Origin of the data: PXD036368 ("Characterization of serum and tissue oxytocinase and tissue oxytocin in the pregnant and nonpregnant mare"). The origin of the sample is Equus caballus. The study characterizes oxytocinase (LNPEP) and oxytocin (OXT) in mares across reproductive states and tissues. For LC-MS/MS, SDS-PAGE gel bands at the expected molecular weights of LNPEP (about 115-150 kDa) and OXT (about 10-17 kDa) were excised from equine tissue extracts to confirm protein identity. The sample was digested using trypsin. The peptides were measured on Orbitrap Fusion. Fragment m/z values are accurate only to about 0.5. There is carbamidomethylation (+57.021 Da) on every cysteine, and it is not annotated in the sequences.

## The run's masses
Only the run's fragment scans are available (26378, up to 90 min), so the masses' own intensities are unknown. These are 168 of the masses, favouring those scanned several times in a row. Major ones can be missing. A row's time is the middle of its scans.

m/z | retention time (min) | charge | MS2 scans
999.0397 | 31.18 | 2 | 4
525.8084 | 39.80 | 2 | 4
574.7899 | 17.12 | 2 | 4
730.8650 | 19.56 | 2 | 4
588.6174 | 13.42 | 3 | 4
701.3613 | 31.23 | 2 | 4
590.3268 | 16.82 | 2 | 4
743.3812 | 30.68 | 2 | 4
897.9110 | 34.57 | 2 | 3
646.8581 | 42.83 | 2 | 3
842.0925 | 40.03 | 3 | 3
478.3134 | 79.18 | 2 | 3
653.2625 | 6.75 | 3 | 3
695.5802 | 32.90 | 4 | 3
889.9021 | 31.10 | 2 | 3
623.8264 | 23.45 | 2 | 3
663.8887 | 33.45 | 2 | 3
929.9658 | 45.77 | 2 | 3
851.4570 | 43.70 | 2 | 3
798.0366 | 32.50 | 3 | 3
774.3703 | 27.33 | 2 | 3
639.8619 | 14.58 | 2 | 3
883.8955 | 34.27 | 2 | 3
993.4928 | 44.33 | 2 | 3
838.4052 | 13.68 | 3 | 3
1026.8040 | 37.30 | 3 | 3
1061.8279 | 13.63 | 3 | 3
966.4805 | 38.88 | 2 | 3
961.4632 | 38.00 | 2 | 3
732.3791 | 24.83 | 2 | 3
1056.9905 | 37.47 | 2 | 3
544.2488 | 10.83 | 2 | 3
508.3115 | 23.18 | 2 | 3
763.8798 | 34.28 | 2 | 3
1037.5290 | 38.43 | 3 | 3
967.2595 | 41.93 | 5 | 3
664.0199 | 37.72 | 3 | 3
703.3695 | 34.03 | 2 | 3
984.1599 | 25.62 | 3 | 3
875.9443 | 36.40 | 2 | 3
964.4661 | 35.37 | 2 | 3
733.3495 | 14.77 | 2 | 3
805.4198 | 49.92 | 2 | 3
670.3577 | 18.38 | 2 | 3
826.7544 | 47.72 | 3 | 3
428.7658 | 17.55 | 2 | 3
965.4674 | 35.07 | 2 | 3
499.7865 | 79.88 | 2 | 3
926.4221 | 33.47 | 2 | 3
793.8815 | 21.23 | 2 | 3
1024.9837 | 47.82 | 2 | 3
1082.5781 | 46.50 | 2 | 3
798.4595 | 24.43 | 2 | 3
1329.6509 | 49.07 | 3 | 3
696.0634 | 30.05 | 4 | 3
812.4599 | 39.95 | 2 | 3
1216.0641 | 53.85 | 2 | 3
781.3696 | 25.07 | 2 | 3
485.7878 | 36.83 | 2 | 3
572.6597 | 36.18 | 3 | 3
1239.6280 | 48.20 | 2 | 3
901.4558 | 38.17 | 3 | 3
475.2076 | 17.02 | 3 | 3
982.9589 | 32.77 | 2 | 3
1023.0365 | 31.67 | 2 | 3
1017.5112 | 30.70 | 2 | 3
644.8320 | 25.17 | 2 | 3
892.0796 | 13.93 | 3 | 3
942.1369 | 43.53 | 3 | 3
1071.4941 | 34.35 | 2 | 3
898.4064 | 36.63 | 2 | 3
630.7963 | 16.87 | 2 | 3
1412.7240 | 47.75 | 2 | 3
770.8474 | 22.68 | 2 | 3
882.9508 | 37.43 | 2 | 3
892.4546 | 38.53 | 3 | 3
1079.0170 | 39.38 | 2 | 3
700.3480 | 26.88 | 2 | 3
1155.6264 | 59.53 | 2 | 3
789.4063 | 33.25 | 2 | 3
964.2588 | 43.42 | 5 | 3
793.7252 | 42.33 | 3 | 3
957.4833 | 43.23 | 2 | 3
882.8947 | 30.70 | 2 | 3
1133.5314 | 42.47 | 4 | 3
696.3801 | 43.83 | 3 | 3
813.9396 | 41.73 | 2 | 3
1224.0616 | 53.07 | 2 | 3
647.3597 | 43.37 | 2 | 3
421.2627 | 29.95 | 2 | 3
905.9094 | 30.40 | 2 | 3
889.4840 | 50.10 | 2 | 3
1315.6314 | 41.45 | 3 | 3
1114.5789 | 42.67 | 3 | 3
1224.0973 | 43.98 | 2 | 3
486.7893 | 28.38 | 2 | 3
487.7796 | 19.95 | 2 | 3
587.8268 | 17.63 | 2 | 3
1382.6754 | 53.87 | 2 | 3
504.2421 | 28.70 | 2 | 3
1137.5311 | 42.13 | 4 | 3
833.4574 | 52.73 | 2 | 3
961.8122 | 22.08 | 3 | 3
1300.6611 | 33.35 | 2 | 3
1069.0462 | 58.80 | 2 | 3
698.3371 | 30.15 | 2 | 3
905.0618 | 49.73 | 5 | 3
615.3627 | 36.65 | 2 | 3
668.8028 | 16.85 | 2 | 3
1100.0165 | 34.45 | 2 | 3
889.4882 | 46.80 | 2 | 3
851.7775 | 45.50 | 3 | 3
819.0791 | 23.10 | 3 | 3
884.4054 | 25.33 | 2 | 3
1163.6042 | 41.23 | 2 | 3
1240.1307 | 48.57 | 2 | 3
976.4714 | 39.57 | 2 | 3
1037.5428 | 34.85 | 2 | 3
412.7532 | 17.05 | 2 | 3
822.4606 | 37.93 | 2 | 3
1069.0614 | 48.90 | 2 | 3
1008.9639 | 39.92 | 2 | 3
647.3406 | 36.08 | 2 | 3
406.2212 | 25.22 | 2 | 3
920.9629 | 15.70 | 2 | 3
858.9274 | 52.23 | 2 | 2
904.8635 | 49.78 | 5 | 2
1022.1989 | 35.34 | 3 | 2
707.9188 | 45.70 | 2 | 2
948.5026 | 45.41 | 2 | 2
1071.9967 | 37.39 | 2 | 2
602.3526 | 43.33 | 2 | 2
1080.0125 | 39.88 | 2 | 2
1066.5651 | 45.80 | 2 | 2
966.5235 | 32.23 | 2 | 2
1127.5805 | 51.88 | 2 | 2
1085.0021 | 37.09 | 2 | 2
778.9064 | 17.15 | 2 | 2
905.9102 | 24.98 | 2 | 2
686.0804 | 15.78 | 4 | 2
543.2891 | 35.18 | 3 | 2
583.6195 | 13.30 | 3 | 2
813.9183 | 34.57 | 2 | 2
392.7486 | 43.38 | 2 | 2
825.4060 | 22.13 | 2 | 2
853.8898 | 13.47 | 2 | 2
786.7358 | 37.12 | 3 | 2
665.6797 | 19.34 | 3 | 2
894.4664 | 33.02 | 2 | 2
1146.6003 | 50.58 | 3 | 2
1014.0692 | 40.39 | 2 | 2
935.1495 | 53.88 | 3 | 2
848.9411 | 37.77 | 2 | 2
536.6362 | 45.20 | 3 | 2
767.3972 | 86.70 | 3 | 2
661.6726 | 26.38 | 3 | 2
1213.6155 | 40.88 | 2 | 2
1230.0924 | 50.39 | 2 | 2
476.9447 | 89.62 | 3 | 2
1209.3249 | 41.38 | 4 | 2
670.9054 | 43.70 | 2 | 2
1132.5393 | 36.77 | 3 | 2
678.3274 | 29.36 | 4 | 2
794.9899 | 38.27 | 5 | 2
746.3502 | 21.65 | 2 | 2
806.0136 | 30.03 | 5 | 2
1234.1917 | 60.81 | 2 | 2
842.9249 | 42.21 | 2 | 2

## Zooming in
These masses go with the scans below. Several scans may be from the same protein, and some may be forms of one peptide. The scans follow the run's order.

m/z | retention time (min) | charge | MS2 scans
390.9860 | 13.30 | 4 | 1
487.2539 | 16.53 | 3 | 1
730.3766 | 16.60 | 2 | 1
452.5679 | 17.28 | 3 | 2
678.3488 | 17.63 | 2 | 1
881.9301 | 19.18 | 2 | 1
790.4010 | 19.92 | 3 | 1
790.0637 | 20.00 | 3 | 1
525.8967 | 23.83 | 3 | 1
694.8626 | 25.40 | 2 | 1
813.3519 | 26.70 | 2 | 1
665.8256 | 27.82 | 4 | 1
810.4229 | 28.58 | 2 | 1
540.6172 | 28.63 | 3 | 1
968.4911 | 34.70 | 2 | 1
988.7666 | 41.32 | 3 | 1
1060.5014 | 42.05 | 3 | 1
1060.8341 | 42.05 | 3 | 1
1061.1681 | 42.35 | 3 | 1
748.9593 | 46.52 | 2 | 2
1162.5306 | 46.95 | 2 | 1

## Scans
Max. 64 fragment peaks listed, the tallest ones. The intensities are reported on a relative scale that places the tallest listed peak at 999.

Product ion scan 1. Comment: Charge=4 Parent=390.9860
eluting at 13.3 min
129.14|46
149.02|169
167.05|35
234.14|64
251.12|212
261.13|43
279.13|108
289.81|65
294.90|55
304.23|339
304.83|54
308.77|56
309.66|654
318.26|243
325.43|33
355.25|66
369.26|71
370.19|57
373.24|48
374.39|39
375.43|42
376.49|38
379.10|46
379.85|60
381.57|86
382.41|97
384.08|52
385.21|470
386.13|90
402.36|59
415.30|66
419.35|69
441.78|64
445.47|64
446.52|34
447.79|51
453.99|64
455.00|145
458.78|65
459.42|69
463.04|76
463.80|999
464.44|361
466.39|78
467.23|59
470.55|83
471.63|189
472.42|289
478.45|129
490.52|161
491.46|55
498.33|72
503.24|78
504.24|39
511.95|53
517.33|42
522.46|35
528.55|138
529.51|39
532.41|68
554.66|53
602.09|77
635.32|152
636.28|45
Leading candidate: LRDLHPALKEQLK
Assignment confidence: 99%
Competing matches: -
From: UDP-glucose ceramide glucosyltransferase-like 1 (UGGT1, A0A3Q2GVI2)
Ion assignments: y(4) (517.33), y(8)²⁺ (463.80), y(8)³⁺ (309.66), b(3) (385.21), b(4) (498.33), b(5) (635.32), b(5)²⁺ (318.26), b(12)³⁺ (472.42), y(8)-H2O²⁺ (455.00), b(3) M+1 (386.13), b(5) M+1 (636.28)

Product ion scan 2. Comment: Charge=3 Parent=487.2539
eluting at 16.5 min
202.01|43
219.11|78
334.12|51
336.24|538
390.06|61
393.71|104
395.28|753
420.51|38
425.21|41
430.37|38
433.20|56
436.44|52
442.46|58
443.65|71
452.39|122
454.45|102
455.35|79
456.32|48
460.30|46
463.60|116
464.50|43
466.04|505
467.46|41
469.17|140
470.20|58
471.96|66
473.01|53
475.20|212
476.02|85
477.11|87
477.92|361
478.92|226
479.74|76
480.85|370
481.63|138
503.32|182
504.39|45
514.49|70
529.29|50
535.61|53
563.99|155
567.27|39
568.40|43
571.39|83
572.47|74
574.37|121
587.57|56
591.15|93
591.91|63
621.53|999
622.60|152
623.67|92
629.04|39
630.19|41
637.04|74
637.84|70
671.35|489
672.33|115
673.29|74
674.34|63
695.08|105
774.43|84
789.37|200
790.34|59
Leading candidate: AM[Oxidation]DVKLDPALQDK
Assignment confidence: 99%
Competing matches: -
From: Golgi apparatus protein 1 (GLG1, F6Z3Z4)
Ion assignments: y(3) (390.06), y(4) (503.32), y(5) (574.37), y(6) (671.35), y(6)²⁺ (336.24), y(7)²⁺ (393.71), y(9)²⁺ (514.49), y(10)²⁺ (563.99), y(11)²⁺ (621.53), y(12)²⁺ (695.08), b(2) (219.11), b(3) (334.12), b(4) (433.20), b(7) (789.37), b(7)²⁺ (395.28), y(4) M+1 (504.39), y(6) M+1 (672.33), b(7) M+1 (790.34)

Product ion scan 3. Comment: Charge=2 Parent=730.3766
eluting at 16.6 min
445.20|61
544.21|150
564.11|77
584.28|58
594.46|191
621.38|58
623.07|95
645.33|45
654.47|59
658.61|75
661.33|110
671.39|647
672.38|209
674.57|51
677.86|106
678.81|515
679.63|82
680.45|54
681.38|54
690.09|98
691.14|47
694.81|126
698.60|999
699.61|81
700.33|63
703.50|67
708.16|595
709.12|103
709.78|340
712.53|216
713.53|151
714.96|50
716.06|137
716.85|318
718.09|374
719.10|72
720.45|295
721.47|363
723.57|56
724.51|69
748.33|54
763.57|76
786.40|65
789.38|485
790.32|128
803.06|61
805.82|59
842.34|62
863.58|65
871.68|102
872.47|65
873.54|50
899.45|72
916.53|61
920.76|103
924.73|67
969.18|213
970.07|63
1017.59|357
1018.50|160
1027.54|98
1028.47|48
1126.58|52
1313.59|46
The same neutral mass as scan 2, in a different charge state and at about the same time. Shared peaks include scan 2's b(7), y(6), y(11)²⁺ and y(12)²⁺.
Leading candidate: AM[Oxidation]DVKLDPALQDK
Assignment confidence: 99%
Competing matches: -
From: Golgi apparatus protein 1 (GLG1, F6Z3Z4)
Ion assignments: y(6) (671.39), y(7) (786.40), y(8) (899.45), y(9) (1027.54), y(10) (1126.58), y(11)²⁺ (621.38), y(12)²⁺ (694.81), b(7) (789.38), b(12) (1313.59), y(6)-NH3 (654.47), b(5)-NH3 (544.21), parent-H2O²⁺ (721.47), y(6) M+1 (672.38), b(7) M+1 (790.32), y(9) M+1 (1028.47)

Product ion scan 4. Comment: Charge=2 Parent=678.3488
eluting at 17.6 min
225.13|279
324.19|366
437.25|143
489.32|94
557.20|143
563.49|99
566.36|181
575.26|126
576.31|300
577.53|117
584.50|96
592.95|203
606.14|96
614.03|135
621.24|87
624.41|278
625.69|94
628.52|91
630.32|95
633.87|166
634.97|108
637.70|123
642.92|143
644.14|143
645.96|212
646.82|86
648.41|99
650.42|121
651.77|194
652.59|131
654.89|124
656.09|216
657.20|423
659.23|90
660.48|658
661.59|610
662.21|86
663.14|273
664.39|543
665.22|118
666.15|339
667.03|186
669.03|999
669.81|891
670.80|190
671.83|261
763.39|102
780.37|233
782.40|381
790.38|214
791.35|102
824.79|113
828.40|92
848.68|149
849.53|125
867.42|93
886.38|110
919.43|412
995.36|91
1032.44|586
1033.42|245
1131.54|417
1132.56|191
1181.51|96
Leading candidate: SHVLEDVSQSVR
Assignment confidence: 99%
Competing matches: -
From: Synemin (SYNM, A0A9L0S1K2)
Ion assignments: y(4) (489.32), y(5) (576.31), y(7) (790.38), y(8) (919.43), y(9) (1032.44), y(10) (1131.54), b(2) (225.13), b(3) (324.19), b(4) (437.25), b(7) (780.37), b(8) (867.42), b(9) (995.36), b(11) (1181.51), b(5) or y(10)²⁺ (566.36), parent-H2O²⁺ (669.03), y(7) M+1 (791.35), y(9) M+1 (1033.42), y(10) M+1 (1132.56)

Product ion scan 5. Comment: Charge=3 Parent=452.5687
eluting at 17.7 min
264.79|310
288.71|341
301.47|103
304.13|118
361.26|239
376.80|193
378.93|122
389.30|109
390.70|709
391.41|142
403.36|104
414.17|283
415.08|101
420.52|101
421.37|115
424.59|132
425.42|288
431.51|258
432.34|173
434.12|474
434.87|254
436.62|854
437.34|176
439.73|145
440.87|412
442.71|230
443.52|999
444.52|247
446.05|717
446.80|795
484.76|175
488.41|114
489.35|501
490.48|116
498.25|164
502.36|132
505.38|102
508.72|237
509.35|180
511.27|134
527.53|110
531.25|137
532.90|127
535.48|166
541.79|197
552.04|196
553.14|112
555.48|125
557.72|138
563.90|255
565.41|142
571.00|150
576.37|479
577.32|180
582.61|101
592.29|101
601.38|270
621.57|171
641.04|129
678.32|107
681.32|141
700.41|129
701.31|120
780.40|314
The same neutral mass as scan 4, in a different charge state and at about the same time. Recurring here: scan 4's b(4), b(7), y(4) and y(5).
Leading candidate: SHVLEDVSQSVR
Assignment confidence: 98%
Competing matches: -
From: Synemin (SYNM, A0A9L0S1K2)
Ion assignments: y(3) (361.26), y(4) (489.35), y(5) (576.37), y(5)²⁺ (288.71), b(4) (437.34), b(6) (681.32), b(7) (780.40), b(7)²⁺ (390.70), b(8)²⁺ (434.12), b(9)²⁺ (498.25), b(10)²⁺ (541.79), parent-H2O³⁺ (446.80), y(4) M+1 (490.48), y(5) M+1 (577.32)

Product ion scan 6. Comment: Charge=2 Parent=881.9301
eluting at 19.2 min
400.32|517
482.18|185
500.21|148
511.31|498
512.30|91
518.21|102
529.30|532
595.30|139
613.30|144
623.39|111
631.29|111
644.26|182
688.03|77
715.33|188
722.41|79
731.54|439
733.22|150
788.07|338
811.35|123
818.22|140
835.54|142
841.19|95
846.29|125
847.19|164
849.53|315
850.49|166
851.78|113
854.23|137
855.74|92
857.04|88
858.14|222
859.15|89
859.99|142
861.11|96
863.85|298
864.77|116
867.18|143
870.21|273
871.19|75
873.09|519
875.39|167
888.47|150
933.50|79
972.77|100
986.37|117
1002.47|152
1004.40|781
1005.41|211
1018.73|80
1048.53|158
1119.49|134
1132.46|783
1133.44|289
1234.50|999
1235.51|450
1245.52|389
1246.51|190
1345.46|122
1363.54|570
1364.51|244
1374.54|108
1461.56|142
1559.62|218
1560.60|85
Leading candidate: STISEIKECADEPVGK
Assignment confidence: 99%
Competing matches: -
From: Golgi apparatus protein 1 (GLG1, F6Z3Z4)
Ion assignments: y(4) (400.32), y(5) (529.30), y(6) (644.26), y(7) (715.33), y(8) (875.39), y(9) (1004.40), y(10) (1132.46), y(11) (1245.52), y(11)²⁺ (623.39), y(12) (1374.54), y(12)²⁺ (688.03), y(13) (1461.56), y(13)²⁺ (731.54), y(14)²⁺ (788.07), b(5) (518.21), b(6) (631.29), b(8) (888.47), b(9) (1048.53), b(10) (1119.49), b(11) (1234.50), b(12) (1363.54), b(14) (1559.62), y(9)-H2O (986.37), b(5)-H2O (500.21), b(6)-H2O (613.30), b(12)-H2O (1345.46), parent-H2O²⁺ (873.09), y(9) M+1 (1005.41), y(10) M+1 (1133.44), b(11) M+1 (1235.51), y(11) M+1 (1246.51), b(12) M+1 (1364.51), b(14) M+1 (1560.60)

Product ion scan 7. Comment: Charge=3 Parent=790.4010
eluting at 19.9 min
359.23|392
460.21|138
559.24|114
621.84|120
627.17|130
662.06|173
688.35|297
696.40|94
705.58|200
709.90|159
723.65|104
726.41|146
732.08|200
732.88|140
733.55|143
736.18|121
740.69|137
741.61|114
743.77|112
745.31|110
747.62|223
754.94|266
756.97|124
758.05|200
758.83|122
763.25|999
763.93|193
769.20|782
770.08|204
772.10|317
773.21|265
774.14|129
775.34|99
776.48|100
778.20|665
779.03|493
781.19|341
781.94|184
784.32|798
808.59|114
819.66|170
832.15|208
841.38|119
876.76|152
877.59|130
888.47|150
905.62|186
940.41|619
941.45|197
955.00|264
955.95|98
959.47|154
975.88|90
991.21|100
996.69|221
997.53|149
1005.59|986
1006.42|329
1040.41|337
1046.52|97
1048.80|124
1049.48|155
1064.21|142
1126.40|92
Leading candidate: AHSTEQVTSQGPVSATVEVTSPR at M+1
Assignment confidence: 99%
Competing matches: -
From: Synemin (SYNM, A0A9L0S1K2)
Ion assignments: y(3) (359.23), y(4) (460.21), y(5) (559.24), y(6) (688.35), y(8) (888.47), y(9) (959.47), y(10) (1046.52), y(12)²⁺ (621.84), y(15)²⁺ (758.05), y(16)²⁺ (808.59), b(11) (1126.40), b(13)²⁺ (662.06), b(18)²⁺ (905.62), b(19)²⁺ (955.00), b(20)²⁺ (1005.59), b(14)²⁺ or y(14)-H2O²⁺ (705.58), parent-H2O³⁺ (784.32)

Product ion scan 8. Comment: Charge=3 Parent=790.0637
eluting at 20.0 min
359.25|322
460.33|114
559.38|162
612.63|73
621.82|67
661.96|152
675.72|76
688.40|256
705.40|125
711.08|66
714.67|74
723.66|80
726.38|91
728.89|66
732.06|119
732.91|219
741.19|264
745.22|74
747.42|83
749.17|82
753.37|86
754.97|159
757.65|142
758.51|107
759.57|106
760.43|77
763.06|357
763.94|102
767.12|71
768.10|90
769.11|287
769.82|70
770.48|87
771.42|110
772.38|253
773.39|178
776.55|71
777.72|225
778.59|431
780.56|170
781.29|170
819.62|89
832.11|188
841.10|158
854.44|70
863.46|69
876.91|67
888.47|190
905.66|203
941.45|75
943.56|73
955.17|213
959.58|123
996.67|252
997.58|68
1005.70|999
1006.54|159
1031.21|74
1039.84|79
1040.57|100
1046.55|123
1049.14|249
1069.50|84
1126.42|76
Leading candidate: AHSTEQVTSQGPVSATVEVTSPR
Assignment confidence: 99%
Competing matches: -
From: Synemin (SYNM, A0A9L0S1K2)
Ion assignments: y(3) (359.25), y(4) (460.33), y(5) (559.38), y(6) (688.40), y(8) (888.47), y(9) (959.58), y(10) (1046.55), y(12)²⁺ (621.82), y(14)²⁺ (714.67), b(7) (753.37), b(8) (854.44), b(10) (1069.50), b(11) (1126.42), b(13)²⁺ (661.96), b(15)²⁺ (741.19), b(17)²⁺ (841.10), b(18)²⁺ (905.66), b(19)²⁺ (955.17), b(20)²⁺ (1005.70), b(21)²⁺ (1049.14), y(7)-NH3 (770.48), b(15)-H2O²⁺ (732.06), b(17)-H2O²⁺ (832.11), b(20)-H2O²⁺ (996.67), b(14)²⁺ or y(14)-H2O²⁺ (705.40)

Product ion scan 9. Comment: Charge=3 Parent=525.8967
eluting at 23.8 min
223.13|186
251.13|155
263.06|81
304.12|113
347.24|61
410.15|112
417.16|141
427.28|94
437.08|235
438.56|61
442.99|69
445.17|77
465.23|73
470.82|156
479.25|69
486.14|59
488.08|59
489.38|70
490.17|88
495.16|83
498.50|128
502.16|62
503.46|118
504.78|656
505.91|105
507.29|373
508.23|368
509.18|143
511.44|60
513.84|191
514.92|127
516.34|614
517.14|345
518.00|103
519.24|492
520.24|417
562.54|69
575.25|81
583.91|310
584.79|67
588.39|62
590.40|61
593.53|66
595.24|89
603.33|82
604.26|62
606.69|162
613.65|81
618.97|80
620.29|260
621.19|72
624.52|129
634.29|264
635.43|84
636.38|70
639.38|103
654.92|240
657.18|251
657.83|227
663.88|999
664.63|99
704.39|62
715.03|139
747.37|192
Leading candidate: M[Oxidation]DFILSHAM[Oxidation]YCR
Assignment confidence: 95%
Competing matches: -
From: UDP-glucose ceramide glucosyltransferase-like 1 (UGGT1, A0A3Q2GVI2)
Ion assignments: y(6)²⁺ (427.28), y(7)²⁺ (470.82), y(9)²⁺ (583.91), y(10)²⁺ (657.18), y(11)²⁺ (715.03), b(2) (263.06), b(3) (410.15)

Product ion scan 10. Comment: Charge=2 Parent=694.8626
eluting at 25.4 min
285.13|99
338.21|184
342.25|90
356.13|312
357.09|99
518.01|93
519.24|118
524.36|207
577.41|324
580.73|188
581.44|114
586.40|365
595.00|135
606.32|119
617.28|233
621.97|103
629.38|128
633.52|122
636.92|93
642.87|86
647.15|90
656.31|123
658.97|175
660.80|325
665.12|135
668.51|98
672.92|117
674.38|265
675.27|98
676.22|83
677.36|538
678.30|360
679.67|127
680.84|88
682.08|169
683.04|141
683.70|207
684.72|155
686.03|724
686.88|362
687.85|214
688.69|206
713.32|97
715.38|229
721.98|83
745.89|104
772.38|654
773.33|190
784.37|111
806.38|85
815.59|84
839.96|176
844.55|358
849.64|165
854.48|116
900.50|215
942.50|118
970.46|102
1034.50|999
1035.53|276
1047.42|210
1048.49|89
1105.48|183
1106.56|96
Leading candidate: EVIFQGPVSGAER
Assignment confidence: 99%
Competing matches: -
From: Synemin (SYNM, A0A9L0S1K2)
Ion assignments: y(5) (519.24), y(7) (715.38), y(8) (772.38), y(9) (900.50), y(10) (1047.42), y(10)²⁺ (524.36), b(3) (342.25), b(5) (617.28), b(6) (674.38), b(6)-H2O (656.31), parent-H2O²⁺ (686.03), b(6) M+1 (675.27), y(8) M+1 (773.33), y(10) M+1 (1048.49)

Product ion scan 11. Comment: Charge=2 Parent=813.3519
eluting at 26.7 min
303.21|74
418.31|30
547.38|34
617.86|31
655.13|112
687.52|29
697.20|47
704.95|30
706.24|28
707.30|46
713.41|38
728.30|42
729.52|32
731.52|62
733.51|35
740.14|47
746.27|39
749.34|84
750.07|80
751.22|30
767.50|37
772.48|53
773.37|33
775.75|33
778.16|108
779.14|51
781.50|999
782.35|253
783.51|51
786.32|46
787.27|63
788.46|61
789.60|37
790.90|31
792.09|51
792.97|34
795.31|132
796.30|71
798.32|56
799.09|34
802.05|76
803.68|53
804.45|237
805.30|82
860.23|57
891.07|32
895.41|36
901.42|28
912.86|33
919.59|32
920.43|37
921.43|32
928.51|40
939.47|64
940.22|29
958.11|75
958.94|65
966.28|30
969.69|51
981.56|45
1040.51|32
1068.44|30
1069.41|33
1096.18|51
Leading candidate: [Gln->pyro-Glu]-QM[Oxidation]SCLM[Oxidation]EALEDKR
Assignment confidence: 90%
Competing matches: -
From: Golgi apparatus protein 1 (GLG1, F6Z3Z4)
Ion assignments: y(2) (303.21), y(3) (418.31), y(4) (547.38), y(6) (731.52), b(7) (895.41), b(8) (966.28), y(6)-H2O (713.41), parent-H2O²⁺ (804.45)

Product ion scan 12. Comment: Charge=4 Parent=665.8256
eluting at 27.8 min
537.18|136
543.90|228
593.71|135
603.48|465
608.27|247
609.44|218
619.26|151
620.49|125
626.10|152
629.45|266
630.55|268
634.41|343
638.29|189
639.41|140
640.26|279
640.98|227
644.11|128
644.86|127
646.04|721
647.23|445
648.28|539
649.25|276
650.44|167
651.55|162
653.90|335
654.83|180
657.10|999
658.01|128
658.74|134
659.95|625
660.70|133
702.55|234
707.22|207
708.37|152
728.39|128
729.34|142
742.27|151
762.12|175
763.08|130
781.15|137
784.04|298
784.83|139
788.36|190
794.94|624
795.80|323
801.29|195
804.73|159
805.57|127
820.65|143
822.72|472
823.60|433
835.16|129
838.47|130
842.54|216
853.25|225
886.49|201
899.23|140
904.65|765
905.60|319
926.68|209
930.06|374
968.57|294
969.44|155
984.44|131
Leading candidate: NYCSTVQYGNAQIIECLKENKK
Assignment confidence: 90%
Competing matches: -
From: Golgi apparatus protein 1 (GLG1, F6Z3Z4)
Ion assignments: y(15)²⁺ (904.65), y(15)³⁺ (603.48), y(16)²⁺ (968.57), b(5) (626.10), b(7) (853.25)

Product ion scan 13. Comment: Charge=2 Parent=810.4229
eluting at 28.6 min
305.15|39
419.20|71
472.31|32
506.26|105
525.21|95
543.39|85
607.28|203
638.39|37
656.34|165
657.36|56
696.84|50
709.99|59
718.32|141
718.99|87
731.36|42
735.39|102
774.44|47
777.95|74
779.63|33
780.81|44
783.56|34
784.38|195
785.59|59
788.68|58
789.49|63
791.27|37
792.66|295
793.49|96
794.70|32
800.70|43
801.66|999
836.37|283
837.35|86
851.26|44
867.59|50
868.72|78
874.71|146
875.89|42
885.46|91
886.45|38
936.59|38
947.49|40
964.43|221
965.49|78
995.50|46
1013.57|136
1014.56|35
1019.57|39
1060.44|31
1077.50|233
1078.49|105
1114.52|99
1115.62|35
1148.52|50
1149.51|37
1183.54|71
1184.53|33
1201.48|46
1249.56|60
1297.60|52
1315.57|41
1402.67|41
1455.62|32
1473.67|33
Leading candidate: AIWTALQTQTSNSAK
Assignment confidence: 99%
Competing matches: -
From: UDP-glucose ceramide glucosyltransferase-like 1 (UGGT1, A0A3Q2GVI2)
Ion assignments: y(3) (305.15), y(4) (419.20), y(5) (506.26), y(6) (607.28), y(7) (735.39), y(8) (836.37), y(9) (964.43), y(10) (1077.50), y(11) (1148.52), y(12) (1249.56), b(4) (472.31), b(5) (543.39), b(6) (656.34), b(7) (784.38), b(8) (885.46), b(9) (1013.57), b(10) (1114.52), b(11) (1201.48), b(12) (1315.57), b(13) (1402.67), b(14) (1473.67), y(9)-NH3 (947.49), y(10)-NH3 (1060.44), b(5)-H2O (525.21), b(6)-H2O (638.39), b(8)-H2O (867.59), b(9)-H2O (995.50), b(11)-H2O (1183.54), b(12)-H2O (1297.60), b(14)-H2O (1455.62), y(7)-NH3 or y(13)²⁺ (718.32), parent-H2O²⁺ (801.66), b(6) M+1 (657.36), y(8) M+1 (837.35), b(8) M+1 (886.45), y(9) M+1 (965.49), b(9) M+1 (1014.56), y(10) M+1 (1078.49), b(10) M+1 (1115.62), y(11) M+1 (1149.51)

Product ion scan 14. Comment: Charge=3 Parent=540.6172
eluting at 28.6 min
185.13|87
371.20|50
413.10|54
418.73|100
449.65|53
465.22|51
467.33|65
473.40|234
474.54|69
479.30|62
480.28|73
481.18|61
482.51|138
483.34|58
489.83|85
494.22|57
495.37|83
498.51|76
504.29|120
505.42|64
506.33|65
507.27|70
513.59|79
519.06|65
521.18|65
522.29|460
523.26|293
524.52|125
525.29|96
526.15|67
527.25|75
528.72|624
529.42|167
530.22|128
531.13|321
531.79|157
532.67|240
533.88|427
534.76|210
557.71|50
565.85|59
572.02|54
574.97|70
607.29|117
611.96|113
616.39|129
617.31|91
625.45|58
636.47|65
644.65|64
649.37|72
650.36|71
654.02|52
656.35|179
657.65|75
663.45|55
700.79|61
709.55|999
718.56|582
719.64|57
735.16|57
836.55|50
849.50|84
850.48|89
Same neutral mass as scan 13, at another charge and at about the same time. Recurring here: scan 13's b(6), y(5) and y(6).
Leading candidate: AIWTALQTQTSNSAK
Assignment confidence: 99%
Competing matches: -
From: UDP-glucose ceramide glucosyltransferase-like 1 (UGGT1, A0A3Q2GVI2)
Ion assignments: y(5) (506.33), y(6) (607.29), y(8)²⁺ (418.73), y(11)²⁺ (574.97), y(12)²⁺ (625.45), y(13)²⁺ (718.56), b(2) (185.13), b(3) (371.20), b(6) (656.35), b(9)²⁺ (507.27), y(12)-H2O²⁺ (616.39), y(13)-H2O²⁺ (709.55)

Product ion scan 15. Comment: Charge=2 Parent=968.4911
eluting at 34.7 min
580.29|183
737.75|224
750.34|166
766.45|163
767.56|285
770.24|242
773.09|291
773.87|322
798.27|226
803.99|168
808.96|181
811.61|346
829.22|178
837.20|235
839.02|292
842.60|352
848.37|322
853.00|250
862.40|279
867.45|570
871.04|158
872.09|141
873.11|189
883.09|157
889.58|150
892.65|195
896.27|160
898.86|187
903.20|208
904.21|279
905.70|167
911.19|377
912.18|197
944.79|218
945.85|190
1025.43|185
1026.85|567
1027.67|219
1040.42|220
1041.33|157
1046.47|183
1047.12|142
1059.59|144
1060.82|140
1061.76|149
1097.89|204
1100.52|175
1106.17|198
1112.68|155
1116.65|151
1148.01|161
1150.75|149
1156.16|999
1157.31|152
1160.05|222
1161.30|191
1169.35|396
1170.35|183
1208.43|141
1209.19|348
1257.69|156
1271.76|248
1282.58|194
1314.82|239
Leading candidate: VVNVEIIEEPM[Oxidation]SYVGGGK
Assignment confidence: 90%
Competing matches: -
From: Synemin (SYNM, A0A9L0S1K2)
Ion assignments: y(6) (580.29), y(9) (911.19), y(10) (1040.42), y(11) (1169.35), y(12) (1282.58), b(7) (767.56), b(8) (896.27), b(9) (1025.43), b(7)-NH3 (750.34), y(9) M+1 (912.18), y(10) M+1 (1041.33), y(11) M+1 (1170.35)

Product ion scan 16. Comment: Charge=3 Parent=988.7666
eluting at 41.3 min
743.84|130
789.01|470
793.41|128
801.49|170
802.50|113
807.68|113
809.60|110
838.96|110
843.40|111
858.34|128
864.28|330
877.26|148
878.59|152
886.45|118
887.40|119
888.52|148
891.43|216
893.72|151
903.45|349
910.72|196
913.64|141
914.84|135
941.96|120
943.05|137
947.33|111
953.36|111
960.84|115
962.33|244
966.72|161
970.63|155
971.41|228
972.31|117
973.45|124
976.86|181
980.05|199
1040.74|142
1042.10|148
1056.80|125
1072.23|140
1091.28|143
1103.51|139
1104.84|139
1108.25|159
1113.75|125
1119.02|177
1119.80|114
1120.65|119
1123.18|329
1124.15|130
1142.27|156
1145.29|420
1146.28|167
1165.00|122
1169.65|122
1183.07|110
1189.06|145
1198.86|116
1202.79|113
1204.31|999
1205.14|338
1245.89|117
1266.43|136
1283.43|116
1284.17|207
Leading candidate: KADM[Oxidation]VNEDLLSDGTNENESGFWDSFK
Assignment confidence: 90%
Competing matches: -
From: UDP-glucose ceramide glucosyltransferase-like 1 (UGGT1, A0A3Q2GVI2)
Ion assignments: y(7) (886.45), y(8) (973.45), y(14)²⁺ (809.60), y(21)²⁺ (1202.79), b(21)²⁺ (1142.27), y(20)²⁺ or b(10) (1145.29)

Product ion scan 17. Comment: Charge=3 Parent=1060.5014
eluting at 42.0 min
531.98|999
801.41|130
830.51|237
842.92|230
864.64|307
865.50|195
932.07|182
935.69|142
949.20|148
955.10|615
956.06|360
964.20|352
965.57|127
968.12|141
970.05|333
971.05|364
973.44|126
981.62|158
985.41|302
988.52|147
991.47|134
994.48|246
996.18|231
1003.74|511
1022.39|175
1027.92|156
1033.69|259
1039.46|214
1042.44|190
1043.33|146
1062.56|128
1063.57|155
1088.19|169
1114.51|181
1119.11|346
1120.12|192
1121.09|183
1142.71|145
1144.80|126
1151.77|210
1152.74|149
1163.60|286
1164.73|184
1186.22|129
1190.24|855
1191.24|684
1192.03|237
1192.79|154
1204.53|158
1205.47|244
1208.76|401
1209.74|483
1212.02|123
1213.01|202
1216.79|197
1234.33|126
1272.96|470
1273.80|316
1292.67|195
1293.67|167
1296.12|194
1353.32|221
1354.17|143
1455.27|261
Leading candidate: GNVGM[Oxidation]NCQQALQTLIQETDPGADYRIDR
Assignment confidence: 65%
Competing matches: something unlisted, 35%
From: Golgi apparatus protein 1 (GLG1, F6Z3Z4), if the peptide is right
Ion assignments: y(8) (965.57), y(9) (1062.56), y(9)²⁺ (531.98), y(16)²⁺ (932.07), y(17)²⁺ (996.18), y(19)²⁺ (1088.19), y(22)²⁺ (1296.12), y(22)³⁺ (864.64), y(23)²⁺ (1353.32), y(25)²⁺ (1455.27), y(26)³⁺ (1003.74)

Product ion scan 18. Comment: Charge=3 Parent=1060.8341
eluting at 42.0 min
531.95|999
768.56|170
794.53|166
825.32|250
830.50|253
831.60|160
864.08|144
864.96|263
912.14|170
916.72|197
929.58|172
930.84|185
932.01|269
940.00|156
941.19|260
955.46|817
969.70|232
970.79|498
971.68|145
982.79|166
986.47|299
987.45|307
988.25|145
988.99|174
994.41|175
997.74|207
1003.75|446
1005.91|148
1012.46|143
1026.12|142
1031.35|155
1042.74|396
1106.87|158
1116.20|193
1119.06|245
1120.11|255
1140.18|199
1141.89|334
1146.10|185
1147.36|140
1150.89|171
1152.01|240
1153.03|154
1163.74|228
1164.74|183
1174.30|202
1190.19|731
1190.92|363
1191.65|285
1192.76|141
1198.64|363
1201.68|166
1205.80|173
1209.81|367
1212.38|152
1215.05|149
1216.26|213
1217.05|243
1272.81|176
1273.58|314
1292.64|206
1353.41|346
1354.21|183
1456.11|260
Leading candidate: GNVGM[Oxidation]NCQQALQTLIQETDPGADYRIDR at M+1
Assignment confidence: 70%
Competing matches: something unlisted, 30%
From: Golgi apparatus protein 1 (GLG1, F6Z3Z4), if the peptide is right
Ion assignments: y(9)²⁺ (531.95), y(14)²⁺ (825.32), y(16)²⁺ (932.01), y(20)²⁺ (1152.01), y(21)²⁺ (1216.26), y(23)²⁺ (1353.41), y(25)³⁺ (970.79), y(26)³⁺ (1003.75), y(13)²⁺ or y(20)³⁺ (768.56)

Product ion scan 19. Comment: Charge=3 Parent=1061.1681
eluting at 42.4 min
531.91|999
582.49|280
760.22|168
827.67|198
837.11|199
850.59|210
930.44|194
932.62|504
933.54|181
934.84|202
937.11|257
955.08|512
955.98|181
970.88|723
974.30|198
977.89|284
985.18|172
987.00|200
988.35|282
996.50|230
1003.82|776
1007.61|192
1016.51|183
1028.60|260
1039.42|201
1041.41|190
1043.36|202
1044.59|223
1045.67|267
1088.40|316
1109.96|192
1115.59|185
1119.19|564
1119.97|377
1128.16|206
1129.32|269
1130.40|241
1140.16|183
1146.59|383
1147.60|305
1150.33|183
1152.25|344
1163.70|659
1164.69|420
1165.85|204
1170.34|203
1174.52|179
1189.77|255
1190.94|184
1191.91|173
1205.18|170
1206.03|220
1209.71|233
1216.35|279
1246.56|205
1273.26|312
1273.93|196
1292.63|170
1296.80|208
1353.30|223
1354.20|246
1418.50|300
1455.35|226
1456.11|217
Leading candidate: GNVGM[Oxidation]NCQQALQTLIQETDPGADYRIDR at M+2
Assignment confidence: 50%
Competing matches: GNVGM[Oxidation]NCQQALQTLIQ[Deamidated]ETDPGADYRIDR at M+1, 10%; something unlisted, 40%
From: Golgi apparatus protein 1 (GLG1, F6Z3Z4), if the peptide is right
Ion assignments for the leading candidate: y(9)²⁺ (531.91), y(19)²⁺ (1088.40), y(20)²⁺ (1152.25), y(21)²⁺ (1216.35), y(23)²⁺ (1353.30), y(25)²⁺ (1455.35), y(25)³⁺ (970.88), y(26)³⁺ (1003.82), b(13) (1418.50), b(9)-NH3 (988.35)

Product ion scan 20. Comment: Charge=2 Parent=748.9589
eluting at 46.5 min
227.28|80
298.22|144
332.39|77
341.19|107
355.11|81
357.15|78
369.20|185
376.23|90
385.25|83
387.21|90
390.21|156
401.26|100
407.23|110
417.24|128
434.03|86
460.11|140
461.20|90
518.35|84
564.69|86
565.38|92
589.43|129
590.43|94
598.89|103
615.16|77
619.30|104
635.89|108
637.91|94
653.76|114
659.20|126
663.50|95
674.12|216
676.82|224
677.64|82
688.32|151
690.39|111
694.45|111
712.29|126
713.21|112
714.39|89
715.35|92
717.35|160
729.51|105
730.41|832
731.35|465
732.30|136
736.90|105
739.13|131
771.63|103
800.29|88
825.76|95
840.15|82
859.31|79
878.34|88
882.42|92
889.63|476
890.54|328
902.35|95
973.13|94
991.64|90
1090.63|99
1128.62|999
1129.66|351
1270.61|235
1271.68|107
Leading candidate: ILAAPVELALVIM[Oxidation]K
Assignment confidence: 99%
Competing matches: -
From: UDP-glucose ceramide glucosyltransferase-like 1 (UGGT1, A0A3Q2GVI2)
Ion assignments: y(3) (407.23), y(5) (619.30), y(6) (690.39), y(10) (1128.62), y(12) (1270.61), y(12)²⁺ (635.89), b(2) (227.28), b(3) (298.22), b(4) (369.20), b(6) (565.38), b(7) (694.45), b(10) (991.64), b(11) (1090.63), y(3)-NH3 (390.21), a(4) (341.19), y(10) M+1 (1129.66), y(12) M+1 (1271.68)

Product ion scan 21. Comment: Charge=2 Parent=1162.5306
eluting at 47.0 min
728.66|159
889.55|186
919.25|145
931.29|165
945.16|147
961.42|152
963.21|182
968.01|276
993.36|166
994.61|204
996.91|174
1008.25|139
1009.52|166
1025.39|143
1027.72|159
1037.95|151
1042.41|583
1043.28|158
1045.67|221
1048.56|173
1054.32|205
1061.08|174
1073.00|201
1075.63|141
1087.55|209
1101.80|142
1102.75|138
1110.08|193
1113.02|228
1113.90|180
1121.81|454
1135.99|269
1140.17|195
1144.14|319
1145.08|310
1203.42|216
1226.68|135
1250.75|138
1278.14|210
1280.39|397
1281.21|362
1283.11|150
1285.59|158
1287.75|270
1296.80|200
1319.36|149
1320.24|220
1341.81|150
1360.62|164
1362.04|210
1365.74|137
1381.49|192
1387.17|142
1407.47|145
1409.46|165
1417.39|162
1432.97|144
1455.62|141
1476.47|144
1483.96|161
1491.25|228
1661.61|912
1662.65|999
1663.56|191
Leading candidate: ADEFSIPFEVEEVDDVSPGSR
Assignment confidence: 55%
Competing matches: something unlisted, 45%
From: Synemin (SYNM, A0A9L0S1K2), if the peptide is right
Ion assignments: y(15) (1661.61), b(8)-H2O (889.55), y(15) M+1 (1662.65)

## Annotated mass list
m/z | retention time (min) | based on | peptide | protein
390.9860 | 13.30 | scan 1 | LRDLHPALKEQLK | UGGT1
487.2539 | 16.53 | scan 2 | AM[Oxidation]DVKLDPALQDK | GLG1
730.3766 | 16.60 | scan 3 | AM[Oxidation]DVKLDPALQDK | GLG1
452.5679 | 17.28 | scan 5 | SHVLEDVSQSVR | SYNM
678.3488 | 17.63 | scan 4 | SHVLEDVSQSVR | SYNM
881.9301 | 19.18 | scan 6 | STISEIKECADEPVGK | GLG1
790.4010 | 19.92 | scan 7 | AHSTEQVTSQGPVSATVEVTSPR at M+1 | SYNM
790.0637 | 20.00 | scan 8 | AHSTEQVTSQGPVSATVEVTSPR | SYNM
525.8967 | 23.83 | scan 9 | M[Oxidation]DFILSHAM[Oxidation]YCR | UGGT1
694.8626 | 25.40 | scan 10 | EVIFQGPVSGAER | SYNM
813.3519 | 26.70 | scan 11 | [Gln->pyro-Glu]-QM[Oxidation]SCLM[Oxidation]EALEDKR | GLG1
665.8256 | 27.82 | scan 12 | NYCSTVQYGNAQIIECLKENKK | GLG1
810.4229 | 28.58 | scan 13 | AIWTALQTQTSNSAK | UGGT1
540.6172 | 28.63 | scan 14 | AIWTALQTQTSNSAK | UGGT1
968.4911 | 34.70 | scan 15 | VVNVEIIEEPM[Oxidation]SYVGGGK | SYNM
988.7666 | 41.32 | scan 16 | KADM[Oxidation]VNEDLLSDGTNENESGFWDSFK | UGGT1
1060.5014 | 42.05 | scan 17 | GNVGM[Oxidation]NCQQALQTLIQETDPGADYRIDR (uncertain) | GLG1, if the peptide is right
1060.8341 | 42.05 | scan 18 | GNVGM[Oxidation]NCQQALQTLIQETDPGADYRIDR at M+1 (uncertain) | GLG1, if the peptide is right
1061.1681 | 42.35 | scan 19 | GNVGM[Oxidation]NCQQALQTLIQETDPGADYRIDR at M+2 (uncertain) | GLG1, if the peptide is right
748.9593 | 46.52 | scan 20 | ILAAPVELALVIM[Oxidation]K | UGGT1
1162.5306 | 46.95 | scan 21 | ADEFSIPFEVEEVDDVSPGSR (uncertain) | SYNM, if the peptide is right

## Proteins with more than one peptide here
- Scans 1, 9, 13, 14, 16 and 20: 5 peptides of UDP-glucose ceramide glucosyltransferase-like 1 (UGGT1, A0A3Q2GVI2). These scans cover residues 335-347, 379-392, 850-864, 907-918 and 1249-1274 of its 1594 residues.
- Scans 2, 3, 6, 11 and 12: 4 peptides of Golgi apparatus protein 1 (GLG1, F6Z3Z4). These scans cover residues 182-197, 626-638, 832-853 and 1089-1101 of its 1197 residues. Scans 17, 18 and 19 may belong here too.
- Scans 4, 5, 7, 8, 10 and 15: 4 peptides of Synemin (SYNM, A0A9L0S1K2). These scans cover residues 743-760, 1085-1107, 1112-1123 and 1231-1243 of its 1568 residues. Scan 21 may belong here too.